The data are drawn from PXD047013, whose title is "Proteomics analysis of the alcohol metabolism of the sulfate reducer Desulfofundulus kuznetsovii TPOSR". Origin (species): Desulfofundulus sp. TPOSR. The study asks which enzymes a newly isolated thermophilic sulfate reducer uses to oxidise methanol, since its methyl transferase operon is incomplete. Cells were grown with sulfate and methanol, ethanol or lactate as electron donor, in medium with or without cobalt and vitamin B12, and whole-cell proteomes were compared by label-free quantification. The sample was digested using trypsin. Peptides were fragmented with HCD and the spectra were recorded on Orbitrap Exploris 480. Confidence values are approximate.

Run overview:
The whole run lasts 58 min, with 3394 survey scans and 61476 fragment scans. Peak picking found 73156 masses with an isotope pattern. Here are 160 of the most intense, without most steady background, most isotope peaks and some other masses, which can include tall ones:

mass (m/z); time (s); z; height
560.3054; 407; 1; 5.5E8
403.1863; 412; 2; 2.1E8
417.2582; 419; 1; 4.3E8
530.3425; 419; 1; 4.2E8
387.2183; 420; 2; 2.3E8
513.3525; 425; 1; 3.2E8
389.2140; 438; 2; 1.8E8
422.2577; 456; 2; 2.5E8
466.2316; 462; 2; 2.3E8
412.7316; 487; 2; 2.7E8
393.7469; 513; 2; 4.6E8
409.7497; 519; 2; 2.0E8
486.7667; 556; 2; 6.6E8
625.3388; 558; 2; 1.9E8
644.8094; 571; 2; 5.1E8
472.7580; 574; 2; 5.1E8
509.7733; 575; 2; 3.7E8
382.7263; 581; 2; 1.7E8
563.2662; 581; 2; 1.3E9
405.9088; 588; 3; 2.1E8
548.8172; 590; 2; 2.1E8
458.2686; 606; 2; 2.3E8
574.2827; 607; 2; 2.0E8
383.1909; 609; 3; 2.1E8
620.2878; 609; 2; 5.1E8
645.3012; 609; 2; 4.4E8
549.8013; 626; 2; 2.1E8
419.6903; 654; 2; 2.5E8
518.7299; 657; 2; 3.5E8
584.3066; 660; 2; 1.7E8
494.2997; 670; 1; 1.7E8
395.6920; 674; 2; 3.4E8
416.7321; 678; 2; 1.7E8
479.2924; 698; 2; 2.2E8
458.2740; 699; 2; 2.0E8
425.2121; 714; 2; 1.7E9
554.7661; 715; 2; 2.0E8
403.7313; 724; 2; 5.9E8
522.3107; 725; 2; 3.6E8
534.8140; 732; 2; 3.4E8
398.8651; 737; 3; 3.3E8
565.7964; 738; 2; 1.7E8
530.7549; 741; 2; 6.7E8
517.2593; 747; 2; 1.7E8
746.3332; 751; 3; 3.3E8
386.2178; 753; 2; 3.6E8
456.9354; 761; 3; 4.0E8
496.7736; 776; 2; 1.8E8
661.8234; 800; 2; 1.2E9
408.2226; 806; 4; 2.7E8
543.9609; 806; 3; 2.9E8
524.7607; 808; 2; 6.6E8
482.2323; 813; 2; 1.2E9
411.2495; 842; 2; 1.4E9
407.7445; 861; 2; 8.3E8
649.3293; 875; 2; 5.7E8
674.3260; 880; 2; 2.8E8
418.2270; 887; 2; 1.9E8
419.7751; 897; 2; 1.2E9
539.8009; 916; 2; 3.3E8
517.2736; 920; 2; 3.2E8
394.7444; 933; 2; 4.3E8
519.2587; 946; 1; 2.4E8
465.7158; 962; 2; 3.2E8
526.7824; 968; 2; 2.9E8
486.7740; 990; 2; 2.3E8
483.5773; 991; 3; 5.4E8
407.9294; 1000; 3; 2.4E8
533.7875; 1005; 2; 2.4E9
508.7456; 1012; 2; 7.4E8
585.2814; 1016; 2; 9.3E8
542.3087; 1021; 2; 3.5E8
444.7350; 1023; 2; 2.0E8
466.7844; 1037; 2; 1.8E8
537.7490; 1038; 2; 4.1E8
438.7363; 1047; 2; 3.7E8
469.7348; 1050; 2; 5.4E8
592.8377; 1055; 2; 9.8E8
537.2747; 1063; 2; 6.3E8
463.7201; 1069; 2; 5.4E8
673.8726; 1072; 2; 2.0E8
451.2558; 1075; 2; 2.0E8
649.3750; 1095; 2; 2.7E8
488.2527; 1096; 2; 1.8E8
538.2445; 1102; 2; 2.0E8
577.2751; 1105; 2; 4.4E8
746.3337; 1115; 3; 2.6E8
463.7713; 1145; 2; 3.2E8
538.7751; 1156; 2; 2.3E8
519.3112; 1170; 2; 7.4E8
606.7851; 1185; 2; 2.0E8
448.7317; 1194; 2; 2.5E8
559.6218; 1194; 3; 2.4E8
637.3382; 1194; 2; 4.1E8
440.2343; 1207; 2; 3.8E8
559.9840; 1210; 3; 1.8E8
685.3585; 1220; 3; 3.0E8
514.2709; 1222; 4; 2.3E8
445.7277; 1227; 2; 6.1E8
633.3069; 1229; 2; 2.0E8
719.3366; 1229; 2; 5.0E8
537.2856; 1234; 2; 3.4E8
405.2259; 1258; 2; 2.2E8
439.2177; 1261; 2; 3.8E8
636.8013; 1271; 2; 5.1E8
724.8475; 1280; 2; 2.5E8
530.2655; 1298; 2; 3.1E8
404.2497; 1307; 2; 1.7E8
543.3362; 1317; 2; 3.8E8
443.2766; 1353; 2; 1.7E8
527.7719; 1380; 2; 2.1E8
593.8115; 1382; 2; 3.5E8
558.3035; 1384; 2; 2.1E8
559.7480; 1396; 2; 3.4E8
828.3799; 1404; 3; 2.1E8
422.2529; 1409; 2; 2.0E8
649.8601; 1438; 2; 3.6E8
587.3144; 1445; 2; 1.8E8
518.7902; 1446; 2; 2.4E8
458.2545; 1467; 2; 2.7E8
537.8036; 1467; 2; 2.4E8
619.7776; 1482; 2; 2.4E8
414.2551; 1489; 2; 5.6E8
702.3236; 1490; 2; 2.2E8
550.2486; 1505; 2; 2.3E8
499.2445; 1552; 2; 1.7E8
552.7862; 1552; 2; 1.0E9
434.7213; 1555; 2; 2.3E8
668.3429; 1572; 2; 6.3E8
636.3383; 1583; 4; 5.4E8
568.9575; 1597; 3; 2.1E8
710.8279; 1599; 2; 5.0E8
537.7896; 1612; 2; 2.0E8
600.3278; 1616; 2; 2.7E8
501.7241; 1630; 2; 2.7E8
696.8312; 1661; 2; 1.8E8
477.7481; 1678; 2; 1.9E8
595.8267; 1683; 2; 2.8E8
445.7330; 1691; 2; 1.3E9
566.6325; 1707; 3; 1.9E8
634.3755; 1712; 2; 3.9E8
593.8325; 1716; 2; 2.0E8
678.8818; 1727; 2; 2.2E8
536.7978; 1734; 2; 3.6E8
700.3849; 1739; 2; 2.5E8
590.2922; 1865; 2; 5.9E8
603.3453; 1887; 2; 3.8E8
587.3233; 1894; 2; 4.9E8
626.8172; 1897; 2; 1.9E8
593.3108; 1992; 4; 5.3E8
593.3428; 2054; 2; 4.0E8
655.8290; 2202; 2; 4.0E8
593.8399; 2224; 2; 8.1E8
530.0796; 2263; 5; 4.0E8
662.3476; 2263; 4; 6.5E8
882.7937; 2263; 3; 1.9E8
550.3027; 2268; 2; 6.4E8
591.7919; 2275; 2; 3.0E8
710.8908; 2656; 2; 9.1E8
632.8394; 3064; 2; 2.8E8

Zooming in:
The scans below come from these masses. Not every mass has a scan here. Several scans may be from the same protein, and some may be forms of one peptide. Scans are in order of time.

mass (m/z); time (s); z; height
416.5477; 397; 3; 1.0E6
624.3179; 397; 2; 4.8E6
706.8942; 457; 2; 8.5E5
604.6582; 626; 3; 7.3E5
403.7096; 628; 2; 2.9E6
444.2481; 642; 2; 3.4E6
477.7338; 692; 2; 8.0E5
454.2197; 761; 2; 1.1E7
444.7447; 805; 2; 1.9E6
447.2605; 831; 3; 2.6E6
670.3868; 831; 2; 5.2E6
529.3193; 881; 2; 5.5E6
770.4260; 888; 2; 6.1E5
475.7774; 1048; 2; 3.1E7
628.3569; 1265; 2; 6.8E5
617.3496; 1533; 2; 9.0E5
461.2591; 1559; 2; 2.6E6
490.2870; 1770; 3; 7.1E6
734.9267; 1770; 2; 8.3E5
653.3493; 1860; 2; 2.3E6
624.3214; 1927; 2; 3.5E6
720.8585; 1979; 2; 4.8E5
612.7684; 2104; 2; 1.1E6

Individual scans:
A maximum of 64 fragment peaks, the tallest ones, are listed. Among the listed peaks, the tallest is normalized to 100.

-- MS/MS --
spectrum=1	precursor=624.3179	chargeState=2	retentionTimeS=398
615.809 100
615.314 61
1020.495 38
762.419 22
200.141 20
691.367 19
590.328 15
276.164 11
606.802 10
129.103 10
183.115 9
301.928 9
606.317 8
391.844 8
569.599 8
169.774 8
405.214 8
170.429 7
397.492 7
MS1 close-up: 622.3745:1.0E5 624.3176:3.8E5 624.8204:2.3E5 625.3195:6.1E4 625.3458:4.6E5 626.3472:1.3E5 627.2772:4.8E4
Assignment: QVEEATGKETR
How sure: 99%
Alternative assignments: -
Source protein: ATP-dependent 6-phosphofructokinase (pfkA, A0A1M6DFJ2, Desulfofundulus thermosubterraneus)
Marked peaks: 276.164 [y2]; 405.214 [y3]; 590.328 [y5]; 691.367 [y6]; 762.419 [y7]; 1020.495 [y9]; 200.141 [a2]; 615.314 [prec-H2O++]; 615.809 [prec-NH3++]

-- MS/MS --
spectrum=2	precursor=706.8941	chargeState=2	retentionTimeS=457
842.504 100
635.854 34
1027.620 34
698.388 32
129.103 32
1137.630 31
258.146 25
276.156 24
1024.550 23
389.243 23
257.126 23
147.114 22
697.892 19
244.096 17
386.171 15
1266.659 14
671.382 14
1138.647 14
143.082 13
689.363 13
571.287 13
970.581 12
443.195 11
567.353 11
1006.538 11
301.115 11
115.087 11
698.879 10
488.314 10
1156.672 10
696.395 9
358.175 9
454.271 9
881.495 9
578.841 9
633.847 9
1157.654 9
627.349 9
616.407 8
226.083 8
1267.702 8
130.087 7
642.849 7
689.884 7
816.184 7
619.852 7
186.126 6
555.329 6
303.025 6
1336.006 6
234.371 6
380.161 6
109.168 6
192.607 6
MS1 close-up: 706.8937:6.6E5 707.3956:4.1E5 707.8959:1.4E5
Assignment: AANEGKPEKVIEK
How sure: 99%
Alternative assignments: -
Source protein: Elongation factor Ts (tsf, A0A1M6B2X9, Desulfofundulus thermosubterraneus)
Marked peaks: 147.114 [y1]; 276.156 [y2]; 389.243 [y3]; 488.314 [y4]; 616.407 [y5]; 842.504 [y7]; 970.581 [y8]; 1027.620 [y9]; 1156.672 [y10]; 578.841 [y10++]; 635.854 [y11++]; 671.382 [y12++]; 143.082 [b2]; 257.126 [b3]; 386.171 [b4]; 443.195 [b5]; 571.287 [b6]; 1024.550 [b10]; 1137.630 [b11]; 1266.659 [b12]; 633.847 [b12++]; 129.103 [y1-H2O]; 130.087 [y1-NH3]; 258.146 [y2-H2O]; 1138.647 [y10-H2O]; 627.349 [y11-NH3++]; 1006.538 [b10-H2O]; 115.087 [a2]; 358.175 [a4]; 697.892 [prec-H2O++]; 698.388 [prec-NH3++]; 186.126 [int(GK)]; 226.083 [int(NE-H2O)]; 244.096 [int(NE)]; 301.115 [int(NEG)]; 454.271 [int(PEKV)]; 567.353 [int(PEKVI)]; 696.395 [int(PEKVIE)]

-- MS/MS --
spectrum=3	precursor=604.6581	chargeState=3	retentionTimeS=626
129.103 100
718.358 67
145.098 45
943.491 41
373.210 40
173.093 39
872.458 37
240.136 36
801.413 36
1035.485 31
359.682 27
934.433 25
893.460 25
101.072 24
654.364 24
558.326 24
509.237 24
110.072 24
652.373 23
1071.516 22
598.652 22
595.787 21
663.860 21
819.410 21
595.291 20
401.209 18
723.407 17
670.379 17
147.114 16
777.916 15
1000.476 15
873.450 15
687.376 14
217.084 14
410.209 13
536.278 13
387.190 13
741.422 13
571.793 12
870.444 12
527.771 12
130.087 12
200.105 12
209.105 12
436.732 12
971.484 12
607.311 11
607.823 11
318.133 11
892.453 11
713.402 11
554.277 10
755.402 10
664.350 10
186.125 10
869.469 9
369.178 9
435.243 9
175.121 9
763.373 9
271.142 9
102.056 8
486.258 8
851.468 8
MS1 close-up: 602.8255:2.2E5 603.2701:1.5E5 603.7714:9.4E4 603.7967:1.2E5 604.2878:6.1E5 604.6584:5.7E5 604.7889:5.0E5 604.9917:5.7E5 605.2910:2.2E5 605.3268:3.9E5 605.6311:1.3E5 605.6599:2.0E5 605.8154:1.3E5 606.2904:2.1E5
Assignment: EKEVLAAQAANEGKPEK
How sure: 99%
Alternative assignments: -
Source protein: Elongation factor Ts (tsf, A0A1M6B2X9, Desulfofundulus thermosubterraneus)
Marked peaks: 147.114 [y1]; 373.210 [y3]; 558.326 [y5]; 687.376 [y6]; 801.413 [y7]; 401.209 [y7++]; 872.458 [y8]; 436.732 [y8++]; 943.491 [y9]; 536.278 [y10++]; 571.793 [y11++]; 607.311 [y12++]; 663.860 [y13++]; 713.402 [y14++]; 777.916 [y15++]; 387.190 [b3]; 486.258 [b4]; 670.379 [b6]; 741.422 [b7]; 869.469 [b8]; 435.243 [b8++]; 129.103 [y1-H2O]; 130.087 [y1-NH3]; 527.771 [y10-NH3++]; 240.136 [b2-H2O]; 369.178 [b3-H2O]; 652.373 [b6-H2O]; 723.407 [b7-H2O]; 851.468 [b8-H2O]; 102.056 [a1]; 598.652 [prec-H2O+++]; 186.125 [int(GK)]; 200.105 [int(AQ)]; 271.142 [int(AAQ)]; 101.072 [imm(Q)]
Probable co-eluting peptide: TATDTPM(ox)EVAR/2 at m/z 604.29, with 173.093 [b2]; 175.121 [y1]; 718.358 [y6]; 819.410 [y7]; 934.433 [y8]; 1035.485 [y9]

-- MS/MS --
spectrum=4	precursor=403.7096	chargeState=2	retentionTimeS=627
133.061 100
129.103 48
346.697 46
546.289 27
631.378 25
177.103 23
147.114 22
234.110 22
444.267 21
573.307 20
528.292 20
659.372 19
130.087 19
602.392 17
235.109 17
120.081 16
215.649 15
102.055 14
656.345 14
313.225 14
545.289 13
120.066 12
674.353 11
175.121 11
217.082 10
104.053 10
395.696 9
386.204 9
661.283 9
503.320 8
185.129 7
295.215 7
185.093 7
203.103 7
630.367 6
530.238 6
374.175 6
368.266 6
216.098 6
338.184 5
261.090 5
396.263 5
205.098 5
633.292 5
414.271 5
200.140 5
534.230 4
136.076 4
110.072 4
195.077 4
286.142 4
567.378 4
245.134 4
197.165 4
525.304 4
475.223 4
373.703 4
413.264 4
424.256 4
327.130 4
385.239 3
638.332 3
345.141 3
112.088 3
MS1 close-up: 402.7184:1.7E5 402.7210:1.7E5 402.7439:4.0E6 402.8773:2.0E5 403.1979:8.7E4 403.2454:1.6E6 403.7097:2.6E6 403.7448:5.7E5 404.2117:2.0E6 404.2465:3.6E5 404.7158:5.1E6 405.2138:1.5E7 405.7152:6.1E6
Assignment: KALMETN
How sure: 95%
Alternative assignments: -
Source protein: Elongation factor Ts (tsf, A0A1M6B2X9, Desulfofundulus thermosubterraneus)
Marked peaks: 133.061 [y1]; 234.110 [y2]; 200.140 [b2]; 313.225 [b3]; 444.267 [b4]; 573.307 [b5]; 674.353 [b6]; 216.098 [y2-H2O]; 217.082 [y2-NH3]; 345.141 [y3-H2O]; 661.283 [y6-NH3]; 295.215 [b3-H2O]; 656.345 [b6-H2O]; 374.175 [int(LME)]; 475.223 [int(LMET)]; 102.055 [imm(E)]; 104.053 [imm(M)]

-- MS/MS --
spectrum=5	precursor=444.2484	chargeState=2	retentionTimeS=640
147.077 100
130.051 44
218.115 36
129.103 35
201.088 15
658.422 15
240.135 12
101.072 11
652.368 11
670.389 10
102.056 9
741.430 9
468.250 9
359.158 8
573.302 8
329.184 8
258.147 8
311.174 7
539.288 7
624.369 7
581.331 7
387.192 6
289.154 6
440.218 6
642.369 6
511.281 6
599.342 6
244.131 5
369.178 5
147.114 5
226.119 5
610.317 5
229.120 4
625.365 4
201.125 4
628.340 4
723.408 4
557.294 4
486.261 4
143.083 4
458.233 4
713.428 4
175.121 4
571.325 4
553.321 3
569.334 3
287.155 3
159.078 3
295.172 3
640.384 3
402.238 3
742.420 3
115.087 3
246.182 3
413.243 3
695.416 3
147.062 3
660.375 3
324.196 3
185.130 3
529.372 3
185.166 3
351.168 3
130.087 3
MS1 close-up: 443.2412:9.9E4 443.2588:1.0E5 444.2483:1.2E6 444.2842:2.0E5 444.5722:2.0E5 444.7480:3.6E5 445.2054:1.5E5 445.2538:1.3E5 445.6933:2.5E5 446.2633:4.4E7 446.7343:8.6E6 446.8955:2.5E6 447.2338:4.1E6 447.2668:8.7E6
Against scan 3, this peptide measures about 924.47 Da lighter. Shared peaks include scan 3's b3, b4, b6 and b7.
Assignment: EKEVLAAQ
How sure: 98%
Alternative assignments: -
Source protein: Elongation factor Ts (tsf, A0A1M6B2X9, Desulfofundulus thermosubterraneus)
Marked peaks: 147.077 [y1]; 218.115 [y2]; 289.154 [y3]; 402.238 [y4]; 258.147 [b2]; 387.192 [b3]; 486.261 [b4]; 599.342 [b5]; 670.389 [b6]; 741.430 [b7]; 130.051 [y1-NH3]; 201.088 [y2-NH3]; 240.135 [b2-H2O]; 369.178 [b3-H2O]; 468.250 [b4-H2O]; 581.331 [b5-H2O]; 652.368 [b6-H2O]; 723.408 [b7-H2O]; 102.056 [a1]; 713.428 [a7]; 115.087 [int(AA-CO)]; 143.083 [int(AA)]; 185.130 [int(LA)]; 201.125 [int(EV-CO)]; 229.120 [int(EV)]; 413.243 [int(EVLA)]; 101.072 [imm(Q)]

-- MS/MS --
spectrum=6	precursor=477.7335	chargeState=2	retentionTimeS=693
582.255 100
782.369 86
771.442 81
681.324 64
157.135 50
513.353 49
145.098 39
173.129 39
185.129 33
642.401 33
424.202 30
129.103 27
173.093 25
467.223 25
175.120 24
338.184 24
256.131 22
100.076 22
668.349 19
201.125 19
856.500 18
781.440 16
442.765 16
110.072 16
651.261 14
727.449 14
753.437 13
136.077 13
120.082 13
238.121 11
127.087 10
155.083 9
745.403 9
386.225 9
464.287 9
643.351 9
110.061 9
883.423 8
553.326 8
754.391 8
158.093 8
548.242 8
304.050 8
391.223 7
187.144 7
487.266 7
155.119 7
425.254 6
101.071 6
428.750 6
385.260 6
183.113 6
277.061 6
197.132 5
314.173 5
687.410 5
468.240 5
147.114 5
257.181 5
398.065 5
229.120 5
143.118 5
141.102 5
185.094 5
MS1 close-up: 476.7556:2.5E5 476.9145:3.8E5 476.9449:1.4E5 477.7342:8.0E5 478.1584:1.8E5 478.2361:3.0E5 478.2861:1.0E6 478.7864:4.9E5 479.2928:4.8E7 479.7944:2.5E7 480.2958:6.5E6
Assignment: ATTVDEYR
How sure: 99%
Alternative assignments: -
Source protein: Iron-only hydrogenase maturation protein HydG (SAMN02745219_01259, A0A1M6ENG3, Desulfofundulus thermosubterraneus)
Marked peaks: 175.120 [y1]; 338.184 [y2]; 467.223 [y3]; 582.255 [y4]; 681.324 [y5]; 782.369 [y6]; 883.423 [y7]; 173.093 [b2]; 158.093 [y1-NH3]; 155.083 [b2-H2O]; 256.131 [b3-H2O]; 145.098 [a2]; 136.077 [imm(Y)]

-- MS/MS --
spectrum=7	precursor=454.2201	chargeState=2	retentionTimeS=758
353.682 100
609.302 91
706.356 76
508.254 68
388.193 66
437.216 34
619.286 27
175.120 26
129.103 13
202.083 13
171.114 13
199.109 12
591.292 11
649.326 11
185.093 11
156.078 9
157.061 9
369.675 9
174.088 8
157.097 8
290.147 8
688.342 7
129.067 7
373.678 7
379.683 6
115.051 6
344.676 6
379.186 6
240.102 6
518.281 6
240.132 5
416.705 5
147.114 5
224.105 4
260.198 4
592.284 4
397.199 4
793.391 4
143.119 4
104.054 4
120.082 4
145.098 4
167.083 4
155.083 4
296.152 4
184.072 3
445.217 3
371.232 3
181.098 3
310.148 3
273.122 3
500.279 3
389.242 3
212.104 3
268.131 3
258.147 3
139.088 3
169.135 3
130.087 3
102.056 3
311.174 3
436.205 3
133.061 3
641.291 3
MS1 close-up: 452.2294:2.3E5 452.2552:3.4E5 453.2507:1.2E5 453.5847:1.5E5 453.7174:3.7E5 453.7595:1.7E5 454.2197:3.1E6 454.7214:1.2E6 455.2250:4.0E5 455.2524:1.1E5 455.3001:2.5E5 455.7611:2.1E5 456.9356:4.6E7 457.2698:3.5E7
Assignment: GGSPTAFDR
How sure: 99%
Alternative assignments: -
Source protein: ATP-dependent 6-phosphofructokinase (pfkA, A0A1M6DFJ2, Desulfofundulus thermosubterraneus)
Marked peaks: 175.120 [y1]; 290.147 [y2]; 437.216 [y3]; 508.254 [y4]; 609.302 [y5]; 706.356 [y6]; 353.682 [y6++]; 793.391 [y7]; 397.199 [y7++]; 115.051 [b2]; 202.083 [b3]; 273.122 [y2-NH3]; 591.292 [y5-H2O]; 296.152 [y5-H2O++]; 688.342 [y6-H2O]; 344.676 [y6-H2O++]; 388.193 [y7-H2O++]; 416.705 [y8-H2O++]; 184.072 [b3-H2O]; 174.088 [a3]; 445.217 [prec-H2O++]; 157.097 [int(SP-CO)]; 167.083 [int(SP-H2O)]; 171.114 [int(PT-CO)]; 181.098 [int(PT-H2O)]; 185.093 [int(SP)]; 199.109 [int(PT)]; 120.082 [imm(F)]

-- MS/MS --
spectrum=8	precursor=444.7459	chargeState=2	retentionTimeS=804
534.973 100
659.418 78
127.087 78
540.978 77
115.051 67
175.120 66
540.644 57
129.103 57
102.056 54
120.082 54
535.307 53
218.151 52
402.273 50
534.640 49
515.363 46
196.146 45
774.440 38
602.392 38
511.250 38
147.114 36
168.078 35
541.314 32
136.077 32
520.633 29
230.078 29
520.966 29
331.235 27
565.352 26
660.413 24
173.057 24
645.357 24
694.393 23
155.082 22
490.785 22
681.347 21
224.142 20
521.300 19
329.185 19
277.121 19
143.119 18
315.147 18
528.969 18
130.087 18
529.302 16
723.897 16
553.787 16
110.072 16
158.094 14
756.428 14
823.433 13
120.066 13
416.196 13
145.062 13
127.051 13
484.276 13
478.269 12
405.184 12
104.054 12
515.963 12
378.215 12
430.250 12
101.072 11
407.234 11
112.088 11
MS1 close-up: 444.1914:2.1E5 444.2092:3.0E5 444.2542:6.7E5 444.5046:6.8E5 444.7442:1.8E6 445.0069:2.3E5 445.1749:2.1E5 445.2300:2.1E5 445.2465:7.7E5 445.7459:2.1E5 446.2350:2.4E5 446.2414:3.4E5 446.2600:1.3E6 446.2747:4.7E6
Assignment: GGDGSLAIAK
How sure: 99%
Alternative assignments: -
Source protein: ATP-dependent 6-phosphofructokinase (pfkA, A0A1M6DFJ2, Desulfofundulus thermosubterraneus)
Marked peaks: 147.114 [y1]; 218.151 [y2]; 331.235 [y3]; 402.273 [y4]; 515.363 [y5]; 602.392 [y6]; 659.418 [y7]; 774.440 [y8]; 115.051 [b2]; 230.078 [b3]; 129.103 [y1-H2O]; 130.087 [y1-NH3]; 756.428 [y8-H2O]; 407.234 [y9-H2O++]; 329.185 [int(GSLA)]

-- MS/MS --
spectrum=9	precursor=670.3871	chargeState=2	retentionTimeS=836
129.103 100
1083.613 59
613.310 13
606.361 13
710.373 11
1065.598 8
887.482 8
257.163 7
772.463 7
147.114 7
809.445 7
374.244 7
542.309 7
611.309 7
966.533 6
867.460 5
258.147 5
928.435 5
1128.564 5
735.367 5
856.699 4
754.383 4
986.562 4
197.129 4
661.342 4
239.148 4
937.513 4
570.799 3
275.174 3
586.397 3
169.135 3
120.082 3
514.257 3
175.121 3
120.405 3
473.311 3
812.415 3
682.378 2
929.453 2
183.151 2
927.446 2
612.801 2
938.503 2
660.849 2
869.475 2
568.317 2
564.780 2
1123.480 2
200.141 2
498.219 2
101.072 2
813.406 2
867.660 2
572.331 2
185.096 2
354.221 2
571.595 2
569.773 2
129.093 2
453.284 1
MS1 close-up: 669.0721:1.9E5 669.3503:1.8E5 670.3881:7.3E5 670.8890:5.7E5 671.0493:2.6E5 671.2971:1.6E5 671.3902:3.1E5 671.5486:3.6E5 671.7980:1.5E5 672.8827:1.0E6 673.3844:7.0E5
Assignment: GAKPVDGELVVQK
How sure: 99%
Alternative assignments: -
Source protein: ATP-dependent 6-phosphofructokinase (pfkA, A0A1M6DFJ2, Desulfofundulus thermosubterraneus)
Marked peaks: 147.114 [y1]; 275.174 [y2]; 374.244 [y3]; 473.311 [y4]; 586.397 [y5]; 772.463 [y7]; 887.482 [y8]; 986.562 [y9]; 1083.613 [y10]; 542.309 [y10++]; 606.361 [y11++]; 257.163 [b3]; 354.221 [b4]; 453.284 [b5]; 568.317 [b6]; 754.383 [b8]; 867.460 [b9]; 966.533 [b10]; 1065.598 [b11]; 129.103 [y1-H2O]; 258.147 [y2-NH3]; 869.475 [y8-H2O]; 239.148 [b3-H2O]; 101.072 [a2]; 169.135 [int(PV-CO)]; 197.129 [int(PV)]; 200.141 [int(AK)]; 611.309 [int(PVDGEL)]

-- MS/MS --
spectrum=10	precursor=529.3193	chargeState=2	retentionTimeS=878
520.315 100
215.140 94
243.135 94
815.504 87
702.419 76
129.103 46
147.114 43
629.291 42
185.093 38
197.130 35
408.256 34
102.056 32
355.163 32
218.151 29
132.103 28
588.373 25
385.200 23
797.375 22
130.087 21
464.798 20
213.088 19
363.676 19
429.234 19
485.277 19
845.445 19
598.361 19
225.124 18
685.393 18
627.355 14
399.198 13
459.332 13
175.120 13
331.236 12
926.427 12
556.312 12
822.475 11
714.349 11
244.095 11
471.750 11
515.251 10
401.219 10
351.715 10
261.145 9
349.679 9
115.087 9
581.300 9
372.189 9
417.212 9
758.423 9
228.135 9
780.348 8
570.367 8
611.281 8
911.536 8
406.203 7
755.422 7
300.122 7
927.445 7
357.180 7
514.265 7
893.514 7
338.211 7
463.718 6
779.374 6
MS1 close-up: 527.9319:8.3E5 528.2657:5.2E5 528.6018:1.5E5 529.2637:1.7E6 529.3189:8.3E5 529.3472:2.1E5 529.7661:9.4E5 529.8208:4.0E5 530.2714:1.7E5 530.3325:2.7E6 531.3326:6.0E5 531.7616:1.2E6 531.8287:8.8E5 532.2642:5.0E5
Assignment: ELLNEKIAK
How sure: 99%
Alternative assignments: -
Source protein: Elongation factor Ts (tsf, A0A1M6B2X9, Desulfofundulus thermosubterraneus)
Marked peaks: 147.114 [y1]; 218.151 [y2]; 331.236 [y3]; 459.332 [y4]; 588.373 [y5]; 702.419 [y6]; 351.715 [y6++]; 815.504 [y7]; 408.256 [y7++]; 464.798 [y8++]; 243.135 [b2]; 129.103 [y1-H2O]; 130.087 [y1-NH3]; 570.367 [y5-H2O]; 685.393 [y6-NH3]; 225.124 [b2-H2O]; 338.211 [b3-H2O]; 581.300 [b5-H2O]; 822.475 [b7-H2O]; 893.514 [b8-H2O]; 102.056 [a1]; 215.140 [a2]; 520.315 [prec-H2O++]; 228.135 [int(LN)]; 244.095 [int(NE)]; 357.180 [int(LNE)]; 372.189 [int(NEK)]; 485.277 [int(LNEK)]

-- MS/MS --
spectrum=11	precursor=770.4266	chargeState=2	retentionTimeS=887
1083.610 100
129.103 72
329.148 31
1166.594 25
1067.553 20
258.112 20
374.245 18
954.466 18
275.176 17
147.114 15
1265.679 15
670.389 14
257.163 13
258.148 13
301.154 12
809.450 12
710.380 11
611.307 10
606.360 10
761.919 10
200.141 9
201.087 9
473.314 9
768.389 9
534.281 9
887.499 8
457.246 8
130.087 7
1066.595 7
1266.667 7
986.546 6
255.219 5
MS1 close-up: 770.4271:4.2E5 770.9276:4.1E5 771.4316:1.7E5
Compared with scan 9, this peptide measures about 200.08 Da heavier. Recurring here: scan 9's y1, y2, y3, y4, y8, y9, y10 and y11++. Moved by the same mass: scan 9's b3 to 457.246 (b5 here), b6 to 768.389 (b8 here), b8 to 954.466 (b10 here), b9 to 1067.553 (b11 here), b10 to 1166.594 (b12 here).
Assignment: AEGAKPVDGELVVQK
How sure: 99%
Alternative assignments: -
Source protein: ATP-dependent 6-phosphofructokinase (pfkA, A0A1M6DFJ2, Desulfofundulus thermosubterraneus)
Marked peaks: 147.114 [y1]; 275.176 [y2]; 374.245 [y3]; 473.314 [y4]; 887.499 [y8]; 986.546 [y9]; 1083.610 [y10]; 606.360 [y11++]; 670.389 [y13++]; 201.087 [b2]; 258.112 [b3]; 329.148 [b4]; 457.246 [b5]; 768.389 [b8]; 954.466 [b10]; 1067.553 [b11]; 534.281 [b11++]; 1166.594 [b12]; 1265.679 [b13]; 129.103 [y1-H2O]; 130.087 [y1-NH3]; 257.163 [y2-H2O]; 258.148 [y2-NH3]; 1066.595 [y10-NH3]; 301.154 [a4]; 761.919 [prec-NH3++]; 200.141 [int(AK)]; 611.307 [int(PVDGEL)]

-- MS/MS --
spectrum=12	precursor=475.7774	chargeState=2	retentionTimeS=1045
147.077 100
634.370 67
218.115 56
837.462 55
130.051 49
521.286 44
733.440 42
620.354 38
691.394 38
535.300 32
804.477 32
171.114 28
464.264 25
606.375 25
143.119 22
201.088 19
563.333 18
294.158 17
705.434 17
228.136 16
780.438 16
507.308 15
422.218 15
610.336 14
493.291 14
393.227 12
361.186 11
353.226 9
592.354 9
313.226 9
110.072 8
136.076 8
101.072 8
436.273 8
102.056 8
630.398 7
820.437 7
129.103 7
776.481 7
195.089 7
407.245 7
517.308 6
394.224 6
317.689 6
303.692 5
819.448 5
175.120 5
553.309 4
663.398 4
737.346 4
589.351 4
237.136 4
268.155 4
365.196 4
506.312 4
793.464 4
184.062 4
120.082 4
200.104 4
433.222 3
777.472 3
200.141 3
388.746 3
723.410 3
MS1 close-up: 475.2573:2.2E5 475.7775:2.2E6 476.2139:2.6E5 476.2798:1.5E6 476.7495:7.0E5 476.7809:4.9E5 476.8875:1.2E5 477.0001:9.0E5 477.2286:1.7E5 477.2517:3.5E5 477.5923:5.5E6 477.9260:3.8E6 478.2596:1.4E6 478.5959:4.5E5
Assignment: LGGIGHVVAQ
How sure: 99%
Alternative assignments: -
Source protein: ATP-dependent 6-phosphofructokinase (pfkA, A0A1M6DFJ2, Desulfofundulus thermosubterraneus)
Marked peaks: 147.077 [y1]; 218.115 [y2]; 553.309 [y5]; 610.336 [y6]; 780.438 [y8]; 837.462 [y9]; 171.114 [b2]; 228.136 [b3]; 535.300 [b6]; 268.155 [b6++]; 634.370 [b7]; 317.689 [b7++]; 733.440 [b8]; 804.477 [b9]; 130.051 [y1-NH3]; 200.104 [y2-H2O]; 201.088 [y2-NH3]; 820.437 [y9-NH3]; 143.119 [a2]; 200.141 [a3]; 507.308 [a6]; 606.375 [a7]; 776.481 [a9]; 195.089 [int(GH)]; 237.136 [int(HV)]; 294.158 [int(GHV)]; 365.196 [int(GIGH)]; 393.227 [int(GHVV)]; 407.245 [int(IGHV)]; 101.072 [imm(Q)]; 110.072 [imm(H)]

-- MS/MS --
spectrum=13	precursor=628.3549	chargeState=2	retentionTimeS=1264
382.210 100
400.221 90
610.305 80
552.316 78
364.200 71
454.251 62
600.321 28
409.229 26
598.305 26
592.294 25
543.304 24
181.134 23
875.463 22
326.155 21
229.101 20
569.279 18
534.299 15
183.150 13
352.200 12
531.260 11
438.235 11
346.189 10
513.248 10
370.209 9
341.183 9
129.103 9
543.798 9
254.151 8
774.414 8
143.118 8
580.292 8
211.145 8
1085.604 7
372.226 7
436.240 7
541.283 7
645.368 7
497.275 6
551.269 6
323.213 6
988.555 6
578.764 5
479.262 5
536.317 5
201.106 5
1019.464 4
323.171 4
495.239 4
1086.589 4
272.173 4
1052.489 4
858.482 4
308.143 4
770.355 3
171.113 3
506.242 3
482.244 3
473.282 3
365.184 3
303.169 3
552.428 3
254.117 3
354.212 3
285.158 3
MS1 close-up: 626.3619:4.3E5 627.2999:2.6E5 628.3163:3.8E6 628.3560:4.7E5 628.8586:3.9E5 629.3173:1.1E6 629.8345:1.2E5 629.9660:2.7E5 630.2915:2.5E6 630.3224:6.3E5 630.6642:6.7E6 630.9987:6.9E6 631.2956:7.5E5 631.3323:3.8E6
Assignment: AVPLTEATGQIR
How sure: 70%
Alternative assignments: -
Source protein: ATP-dependent 6-phosphofructokinase (pfkA, A0A1M6DFJ2, Desulfofundulus thermosubterraneus), if the peptide is right
Marked peaks: 473.282 [y4]; 645.368 [y6]; 774.414 [y7]; 875.463 [y8]; 438.235 [y8++]; 988.555 [y9]; 1085.604 [y10]; 543.304 [y10++]; 171.113 [b2]; 534.299 [y10-H2O++]; 143.118 [a2]

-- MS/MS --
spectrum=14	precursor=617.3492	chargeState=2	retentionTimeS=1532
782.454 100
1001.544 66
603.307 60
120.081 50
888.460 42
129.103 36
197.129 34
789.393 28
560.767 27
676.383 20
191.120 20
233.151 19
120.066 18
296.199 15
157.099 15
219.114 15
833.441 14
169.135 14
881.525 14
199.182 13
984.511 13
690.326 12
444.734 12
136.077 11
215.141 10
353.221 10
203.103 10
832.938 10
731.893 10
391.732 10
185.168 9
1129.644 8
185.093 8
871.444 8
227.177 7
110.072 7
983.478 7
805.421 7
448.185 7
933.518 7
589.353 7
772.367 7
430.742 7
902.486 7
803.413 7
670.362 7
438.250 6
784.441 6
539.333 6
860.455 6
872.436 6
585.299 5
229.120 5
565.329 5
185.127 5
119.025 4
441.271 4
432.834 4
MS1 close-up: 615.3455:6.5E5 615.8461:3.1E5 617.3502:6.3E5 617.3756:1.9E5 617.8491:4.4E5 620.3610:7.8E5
Assignment: FANDNKVVLIT
How sure: 99%
Alternative assignments: -
Source protein: Amino acid/amide ABC transporter substrate-binding protein, HAAT family (SAMN02745219_00937, A0A1M6DJ32, Desulfofundulus thermosubterraneus)
Marked peaks: 120.066 [y1]; 233.151 [y2]; 219.114 [b2]; 448.185 [b4]; 690.326 [b6]; 789.393 [b7]; 888.460 [b8]; 444.734 [b8++]; 1001.544 [b9]; 215.141 [y2-H2O]; 772.367 [b7-NH3]; 984.511 [b9-NH3]; 191.120 [a2]; 120.081 [imm(F)]

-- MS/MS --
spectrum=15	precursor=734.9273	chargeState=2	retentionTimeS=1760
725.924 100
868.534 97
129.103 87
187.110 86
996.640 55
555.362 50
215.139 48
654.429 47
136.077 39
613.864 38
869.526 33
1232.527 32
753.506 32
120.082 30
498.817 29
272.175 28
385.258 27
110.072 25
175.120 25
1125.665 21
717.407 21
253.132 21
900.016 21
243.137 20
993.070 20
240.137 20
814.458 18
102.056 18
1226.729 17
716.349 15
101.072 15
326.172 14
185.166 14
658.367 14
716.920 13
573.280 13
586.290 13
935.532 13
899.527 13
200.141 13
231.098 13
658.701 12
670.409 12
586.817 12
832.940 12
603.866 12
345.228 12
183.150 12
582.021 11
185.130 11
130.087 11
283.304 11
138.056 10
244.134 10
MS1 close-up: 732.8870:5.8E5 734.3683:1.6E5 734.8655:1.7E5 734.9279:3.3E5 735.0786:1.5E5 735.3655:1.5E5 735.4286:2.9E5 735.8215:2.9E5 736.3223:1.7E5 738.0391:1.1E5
Assignment: ELTEKDVVGILPR
How sure: 99%
Alternative assignments: -
Source protein: ATP-dependent 6-phosphofructokinase (pfkA, A0A1M6DFJ2, Desulfofundulus thermosubterraneus)
Marked peaks: 175.120 [y1]; 272.175 [y2]; 385.258 [y3]; 555.362 [y5]; 654.429 [y6]; 753.506 [y7]; 868.534 [y8]; 996.640 [y9]; 498.817 [y9++]; 1125.665 [y10]; 1226.729 [y11]; 613.864 [y11++]; 670.409 [y12++]; 243.137 [b2]; 716.349 [b6]; 326.172 [b3-H2O]; 102.056 [a1]; 215.139 [a2]; 725.924 [prec-H2O++]; 231.098 [int(TE)]

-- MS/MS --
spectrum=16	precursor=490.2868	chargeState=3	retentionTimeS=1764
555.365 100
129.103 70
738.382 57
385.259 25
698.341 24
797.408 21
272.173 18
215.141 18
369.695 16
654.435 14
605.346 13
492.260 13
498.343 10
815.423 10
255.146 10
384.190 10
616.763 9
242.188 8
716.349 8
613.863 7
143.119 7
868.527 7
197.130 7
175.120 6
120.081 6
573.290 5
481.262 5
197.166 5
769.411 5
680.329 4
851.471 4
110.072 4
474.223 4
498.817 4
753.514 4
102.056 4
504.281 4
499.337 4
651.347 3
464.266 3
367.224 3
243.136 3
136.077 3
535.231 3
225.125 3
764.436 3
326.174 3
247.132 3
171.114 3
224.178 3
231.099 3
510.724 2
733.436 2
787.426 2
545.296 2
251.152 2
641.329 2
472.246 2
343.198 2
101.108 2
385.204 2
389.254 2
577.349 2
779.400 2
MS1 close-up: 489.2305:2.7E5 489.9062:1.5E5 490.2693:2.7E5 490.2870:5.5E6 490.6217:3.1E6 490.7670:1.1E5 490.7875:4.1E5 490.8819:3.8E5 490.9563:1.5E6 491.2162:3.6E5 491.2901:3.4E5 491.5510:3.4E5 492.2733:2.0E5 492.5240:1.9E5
Same neutral mass as scan 15, in a different charge state and at about the same time. The peaks in common include scan 15's y1, y2, y3, y5, y6, y8, y9++ and y11++.
Assignment: ELTEKDVVGILPR
How sure: 99%
Alternative assignments: -
Source protein: ATP-dependent 6-phosphofructokinase (pfkA, A0A1M6DFJ2, Desulfofundulus thermosubterraneus)
Marked peaks: 175.120 [y1]; 272.173 [y2]; 385.259 [y3]; 498.343 [y4]; 555.365 [y5]; 654.435 [y6]; 868.527 [y8]; 498.817 [y9++]; 613.863 [y11++]; 243.136 [b2]; 716.349 [b6]; 815.423 [b7]; 255.146 [y2-NH3]; 605.346 [y11-NH3++]; 225.125 [b2-H2O]; 326.174 [b3-H2O]; 698.341 [b6-H2O]; 797.408 [b7-H2O]; 102.056 [a1]; 215.141 [a2]; 787.426 [a7]; 143.119 [int(GI-CO)]; 171.114 [int(GI)]; 231.099 [int(TE)]; 343.198 [int(KDV)]; 472.246 [int(EKDV)]; 474.223 [int(TEKD)]; 101.108 [imm(K)]

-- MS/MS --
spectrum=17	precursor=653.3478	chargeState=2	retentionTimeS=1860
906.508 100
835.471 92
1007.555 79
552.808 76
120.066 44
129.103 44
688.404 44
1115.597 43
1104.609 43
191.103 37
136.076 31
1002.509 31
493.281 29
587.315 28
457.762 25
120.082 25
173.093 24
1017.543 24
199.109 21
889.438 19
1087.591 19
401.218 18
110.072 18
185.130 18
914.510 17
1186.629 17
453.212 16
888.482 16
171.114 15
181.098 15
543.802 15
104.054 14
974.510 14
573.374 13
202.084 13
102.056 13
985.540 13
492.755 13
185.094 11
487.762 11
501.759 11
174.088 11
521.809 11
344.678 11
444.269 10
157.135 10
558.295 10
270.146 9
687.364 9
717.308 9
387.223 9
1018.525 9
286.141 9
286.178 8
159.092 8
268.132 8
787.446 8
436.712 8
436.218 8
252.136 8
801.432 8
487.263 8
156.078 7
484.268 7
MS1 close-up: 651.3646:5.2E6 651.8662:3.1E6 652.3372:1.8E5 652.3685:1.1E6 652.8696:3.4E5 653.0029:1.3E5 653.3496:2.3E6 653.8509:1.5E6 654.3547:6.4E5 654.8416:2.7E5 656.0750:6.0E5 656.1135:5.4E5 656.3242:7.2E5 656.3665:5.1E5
Compared with scan 7, this peptide measures about 398.26 Da heavier. Shared peaks include that scan's b3. Shifted by that mass: that scan's y1 to 573.374 (y5 here), y2 to 688.404 (y6 here), y3 to 835.471 (y7 here), y4 to 906.508 (y8 here), y5 to 1007.555 (y9 here).
Assignment: GGSPTAFDRILAT
How sure: 99%
Alternative assignments: -
Source protein: ATP-dependent 6-phosphofructokinase (pfkA, A0A1M6DFJ2, Desulfofundulus thermosubterraneus)
Marked peaks: 120.066 [y1]; 191.103 [y2]; 573.374 [y5]; 688.404 [y6]; 835.471 [y7]; 906.508 [y8]; 1007.555 [y9]; 1104.609 [y10]; 552.808 [y10++]; 202.084 [b3]; 1002.509 [b10]; 501.759 [b10++]; 1115.597 [b11]; 558.295 [b11++]; 1186.629 [b12]; 102.056 [y1-H2O]; 173.093 [y2-H2O]; 286.178 [y3-H2O]; 1087.591 [y10-NH3]; 543.802 [y10-H2O++]; 587.315 [y11-H2O++]; 453.212 [b6-H2O]; 492.755 [b10-H2O++]; 174.088 [a3]; 974.510 [a10]; 157.135 [int(LA-CO)]; 171.114 [int(PT-CO)]; 181.098 [int(PT-H2O)]; 185.094 [int(SP)]; 185.130 [int(LA)]; 199.109 [int(PT)]; 252.136 [int(PTA-H2O)]; 268.132 [int(SPT-H2O)]; 270.146 [int(PTA)]; 286.141 [int(SPT)]; 120.082 [imm(F)]

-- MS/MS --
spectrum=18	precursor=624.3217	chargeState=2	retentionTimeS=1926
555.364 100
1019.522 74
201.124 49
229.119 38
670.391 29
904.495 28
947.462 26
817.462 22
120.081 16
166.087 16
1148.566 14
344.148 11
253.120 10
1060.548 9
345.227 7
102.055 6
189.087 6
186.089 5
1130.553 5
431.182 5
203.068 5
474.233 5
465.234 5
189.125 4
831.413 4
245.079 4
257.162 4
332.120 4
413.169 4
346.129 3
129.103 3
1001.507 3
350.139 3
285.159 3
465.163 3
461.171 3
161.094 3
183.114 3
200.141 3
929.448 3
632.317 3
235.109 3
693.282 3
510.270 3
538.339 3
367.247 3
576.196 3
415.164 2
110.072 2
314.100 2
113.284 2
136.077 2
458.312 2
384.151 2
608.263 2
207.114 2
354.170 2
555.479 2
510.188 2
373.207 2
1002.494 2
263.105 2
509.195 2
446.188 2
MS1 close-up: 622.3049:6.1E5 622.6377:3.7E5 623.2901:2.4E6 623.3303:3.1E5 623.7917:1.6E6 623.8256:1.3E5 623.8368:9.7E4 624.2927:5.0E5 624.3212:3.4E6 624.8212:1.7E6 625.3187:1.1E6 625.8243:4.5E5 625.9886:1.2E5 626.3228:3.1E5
Assignment: VEDSFDPIRLG
How sure: 99%
Alternative assignments: -
Source protein: ATP-dependent 6-phosphofructokinase (pfkA, A0A1M6DFJ2, Desulfofundulus thermosubterraneus)
Marked peaks: 189.125 [y2]; 345.227 [y3]; 458.312 [y4]; 555.364 [y5]; 670.391 [y6]; 817.462 [y7]; 904.495 [y8]; 1019.522 [y9]; 510.270 [y9++]; 1148.566 [y10]; 229.119 [b2]; 344.148 [b3]; 431.182 [b4]; 693.282 [b6]; 538.339 [y5-NH3]; 1001.507 [y9-H2O]; 1002.494 [y9-NH3]; 1130.553 [y10-H2O]; 413.169 [b4-H2O]; 201.124 [a2]; 203.068 [int(DS)]; 207.114 [int(SF-CO)]; 235.109 [int(SF)]; 245.079 [int(ED)]; 263.105 [int(FD)]; 350.139 [int(DSF)]; 367.247 [int(PIR)]; 465.163 [int(DSFD)]; 102.055 [imm(E)]; 120.081 [imm(F)]

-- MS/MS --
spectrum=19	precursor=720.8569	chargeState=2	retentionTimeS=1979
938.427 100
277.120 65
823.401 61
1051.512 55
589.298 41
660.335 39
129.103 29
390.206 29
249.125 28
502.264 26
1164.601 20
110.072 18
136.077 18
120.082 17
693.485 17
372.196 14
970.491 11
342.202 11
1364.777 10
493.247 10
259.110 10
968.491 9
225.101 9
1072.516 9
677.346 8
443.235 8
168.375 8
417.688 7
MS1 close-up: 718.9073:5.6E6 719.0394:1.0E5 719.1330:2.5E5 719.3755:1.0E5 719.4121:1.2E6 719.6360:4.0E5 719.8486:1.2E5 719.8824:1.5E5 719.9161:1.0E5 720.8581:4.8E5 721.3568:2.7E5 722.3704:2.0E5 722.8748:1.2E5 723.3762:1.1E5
Assignment: EFLLDYASPQ(deam)TR
How sure: 95%
Alternative assignments: -
Source protein: Iron-only hydrogenase maturation protein HydG (SAMN02745219_01259, A0A1M6ENG3, Desulfofundulus thermosubterraneus)
Marked peaks: 502.264 [y4]; 589.298 [y5]; 660.335 [y6]; 823.401 [y7]; 938.427 [y8]; 1051.512 [y9]; 1164.601 [y10]; 277.120 [b2]; 390.206 [b3]; 259.110 [b2-H2O]; 372.196 [b3-H2O]; 249.125 [a2]; 342.202 [int(LLD)]; 120.082 [imm(F)]; 136.077 [imm(Y)]

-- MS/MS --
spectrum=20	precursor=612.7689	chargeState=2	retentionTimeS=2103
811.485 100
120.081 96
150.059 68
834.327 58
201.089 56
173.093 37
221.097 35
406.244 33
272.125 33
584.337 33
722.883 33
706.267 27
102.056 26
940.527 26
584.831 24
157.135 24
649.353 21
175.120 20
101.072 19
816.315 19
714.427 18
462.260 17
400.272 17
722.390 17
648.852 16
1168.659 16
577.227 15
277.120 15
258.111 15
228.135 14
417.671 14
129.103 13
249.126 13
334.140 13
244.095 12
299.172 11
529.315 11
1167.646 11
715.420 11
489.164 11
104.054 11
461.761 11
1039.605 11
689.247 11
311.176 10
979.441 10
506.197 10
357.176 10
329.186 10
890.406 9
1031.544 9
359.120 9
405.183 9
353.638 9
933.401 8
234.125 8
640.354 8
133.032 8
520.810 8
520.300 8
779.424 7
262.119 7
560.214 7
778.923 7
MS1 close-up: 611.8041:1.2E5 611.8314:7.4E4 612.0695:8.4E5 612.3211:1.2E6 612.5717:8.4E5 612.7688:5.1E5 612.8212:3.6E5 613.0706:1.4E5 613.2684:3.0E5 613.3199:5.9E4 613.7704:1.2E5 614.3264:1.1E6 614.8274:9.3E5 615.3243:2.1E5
Assignment: QDDFAEQVAAM
How sure: 99%
Alternative assignments: -
Source protein: Elongation factor Ts (tsf, A0A1M6B2X9, Desulfofundulus thermosubterraneus)
Marked peaks: 150.059 [y1]; 221.097 [y2]; 244.095 [b2]; 359.120 [b3]; 506.197 [b4]; 577.227 [b5]; 706.267 [b6]; 834.327 [b7]; 933.401 [b8]; 489.164 [b4-NH3]; 689.247 [b6-NH3]; 816.315 [b7-H2O]; 101.072 [a1]; 299.172 [int(QVA)]; 334.140 [int(DFA)]; 357.176 [int(EQV)]; 102.056 [imm(E)]; 104.054 [imm(M)]; 120.081 [imm(F)]

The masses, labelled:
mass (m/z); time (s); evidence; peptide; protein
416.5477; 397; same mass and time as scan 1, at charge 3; QVEEATGKETR; pfkA
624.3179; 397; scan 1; QVEEATGKETR; pfkA
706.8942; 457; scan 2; AANEGKPEKVIEK; tsf
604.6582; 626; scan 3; EKEVLAAQAANEGKPEK; tsf
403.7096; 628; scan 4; KALMETN; tsf
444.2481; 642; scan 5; EKEVLAAQ; tsf
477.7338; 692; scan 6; ATTVDEYR; Iron-only hydrogenase maturation protein HydG (A0A1M6ENG3)
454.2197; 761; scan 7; GGSPTAFDR; pfkA
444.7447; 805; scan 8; GGDGSLAIAK; pfkA
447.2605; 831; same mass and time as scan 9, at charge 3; GAKPVDGELVVQK; pfkA
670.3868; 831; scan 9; GAKPVDGELVVQK; pfkA
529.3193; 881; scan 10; ELLNEKIAK; tsf
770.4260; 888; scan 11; AEGAKPVDGELVVQK; pfkA
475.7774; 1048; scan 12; LGGIGHVVAQ; pfkA
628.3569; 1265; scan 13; AVPLTEATGQIR (uncertain); pfkA, if the peptide is right
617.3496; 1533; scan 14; FANDNKVVLIT; Amino acid/amide ABC transporter substrate-binding protein, HAAT family (A0A1M6DJ32)
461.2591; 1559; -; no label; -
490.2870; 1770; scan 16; ELTEKDVVGILPR; pfkA
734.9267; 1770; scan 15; ELTEKDVVGILPR; pfkA
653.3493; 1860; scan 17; GGSPTAFDRILAT; pfkA
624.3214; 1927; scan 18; VEDSFDPIRLG; pfkA
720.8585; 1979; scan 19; EFLLDYASPQ(deam)TR; Iron-only hydrogenase maturation protein HydG (A0A1M6ENG3)
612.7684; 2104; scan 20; QDDFAEQVAAM; tsf

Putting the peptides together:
- Scans 1, 7, 8, 9, 11, 12, 15, 16, 17 and 18: 9 peptides of ATP-dependent 6-phosphofructokinase (pfkA, A0A1M6DFJ2, Desulfofundulus thermosubterraneus). These scans cover residues 58-70, 119-128, 239-253, 255-284 and 294-306 of its 366 residues. Scan 13 may belong here too.
- Scans 2, 3, 4, 5, 10 and 20: 6 peptides of Elongation factor Ts (tsf, A0A1M6B2X9, Desulfofundulus thermosubterraneus). These scans cover residues 25-31, 123-143, 173-181 and 204-214 of its 217 residues.
- Scans 6 and 19: 2 peptides of Iron-only hydrogenase maturation protein HydG (SAMN02745219_01259, A0A1M6ENG3, Desulfofundulus thermosubterraneus). These scans cover residues 173-180 and 420-431 of its 470 residues.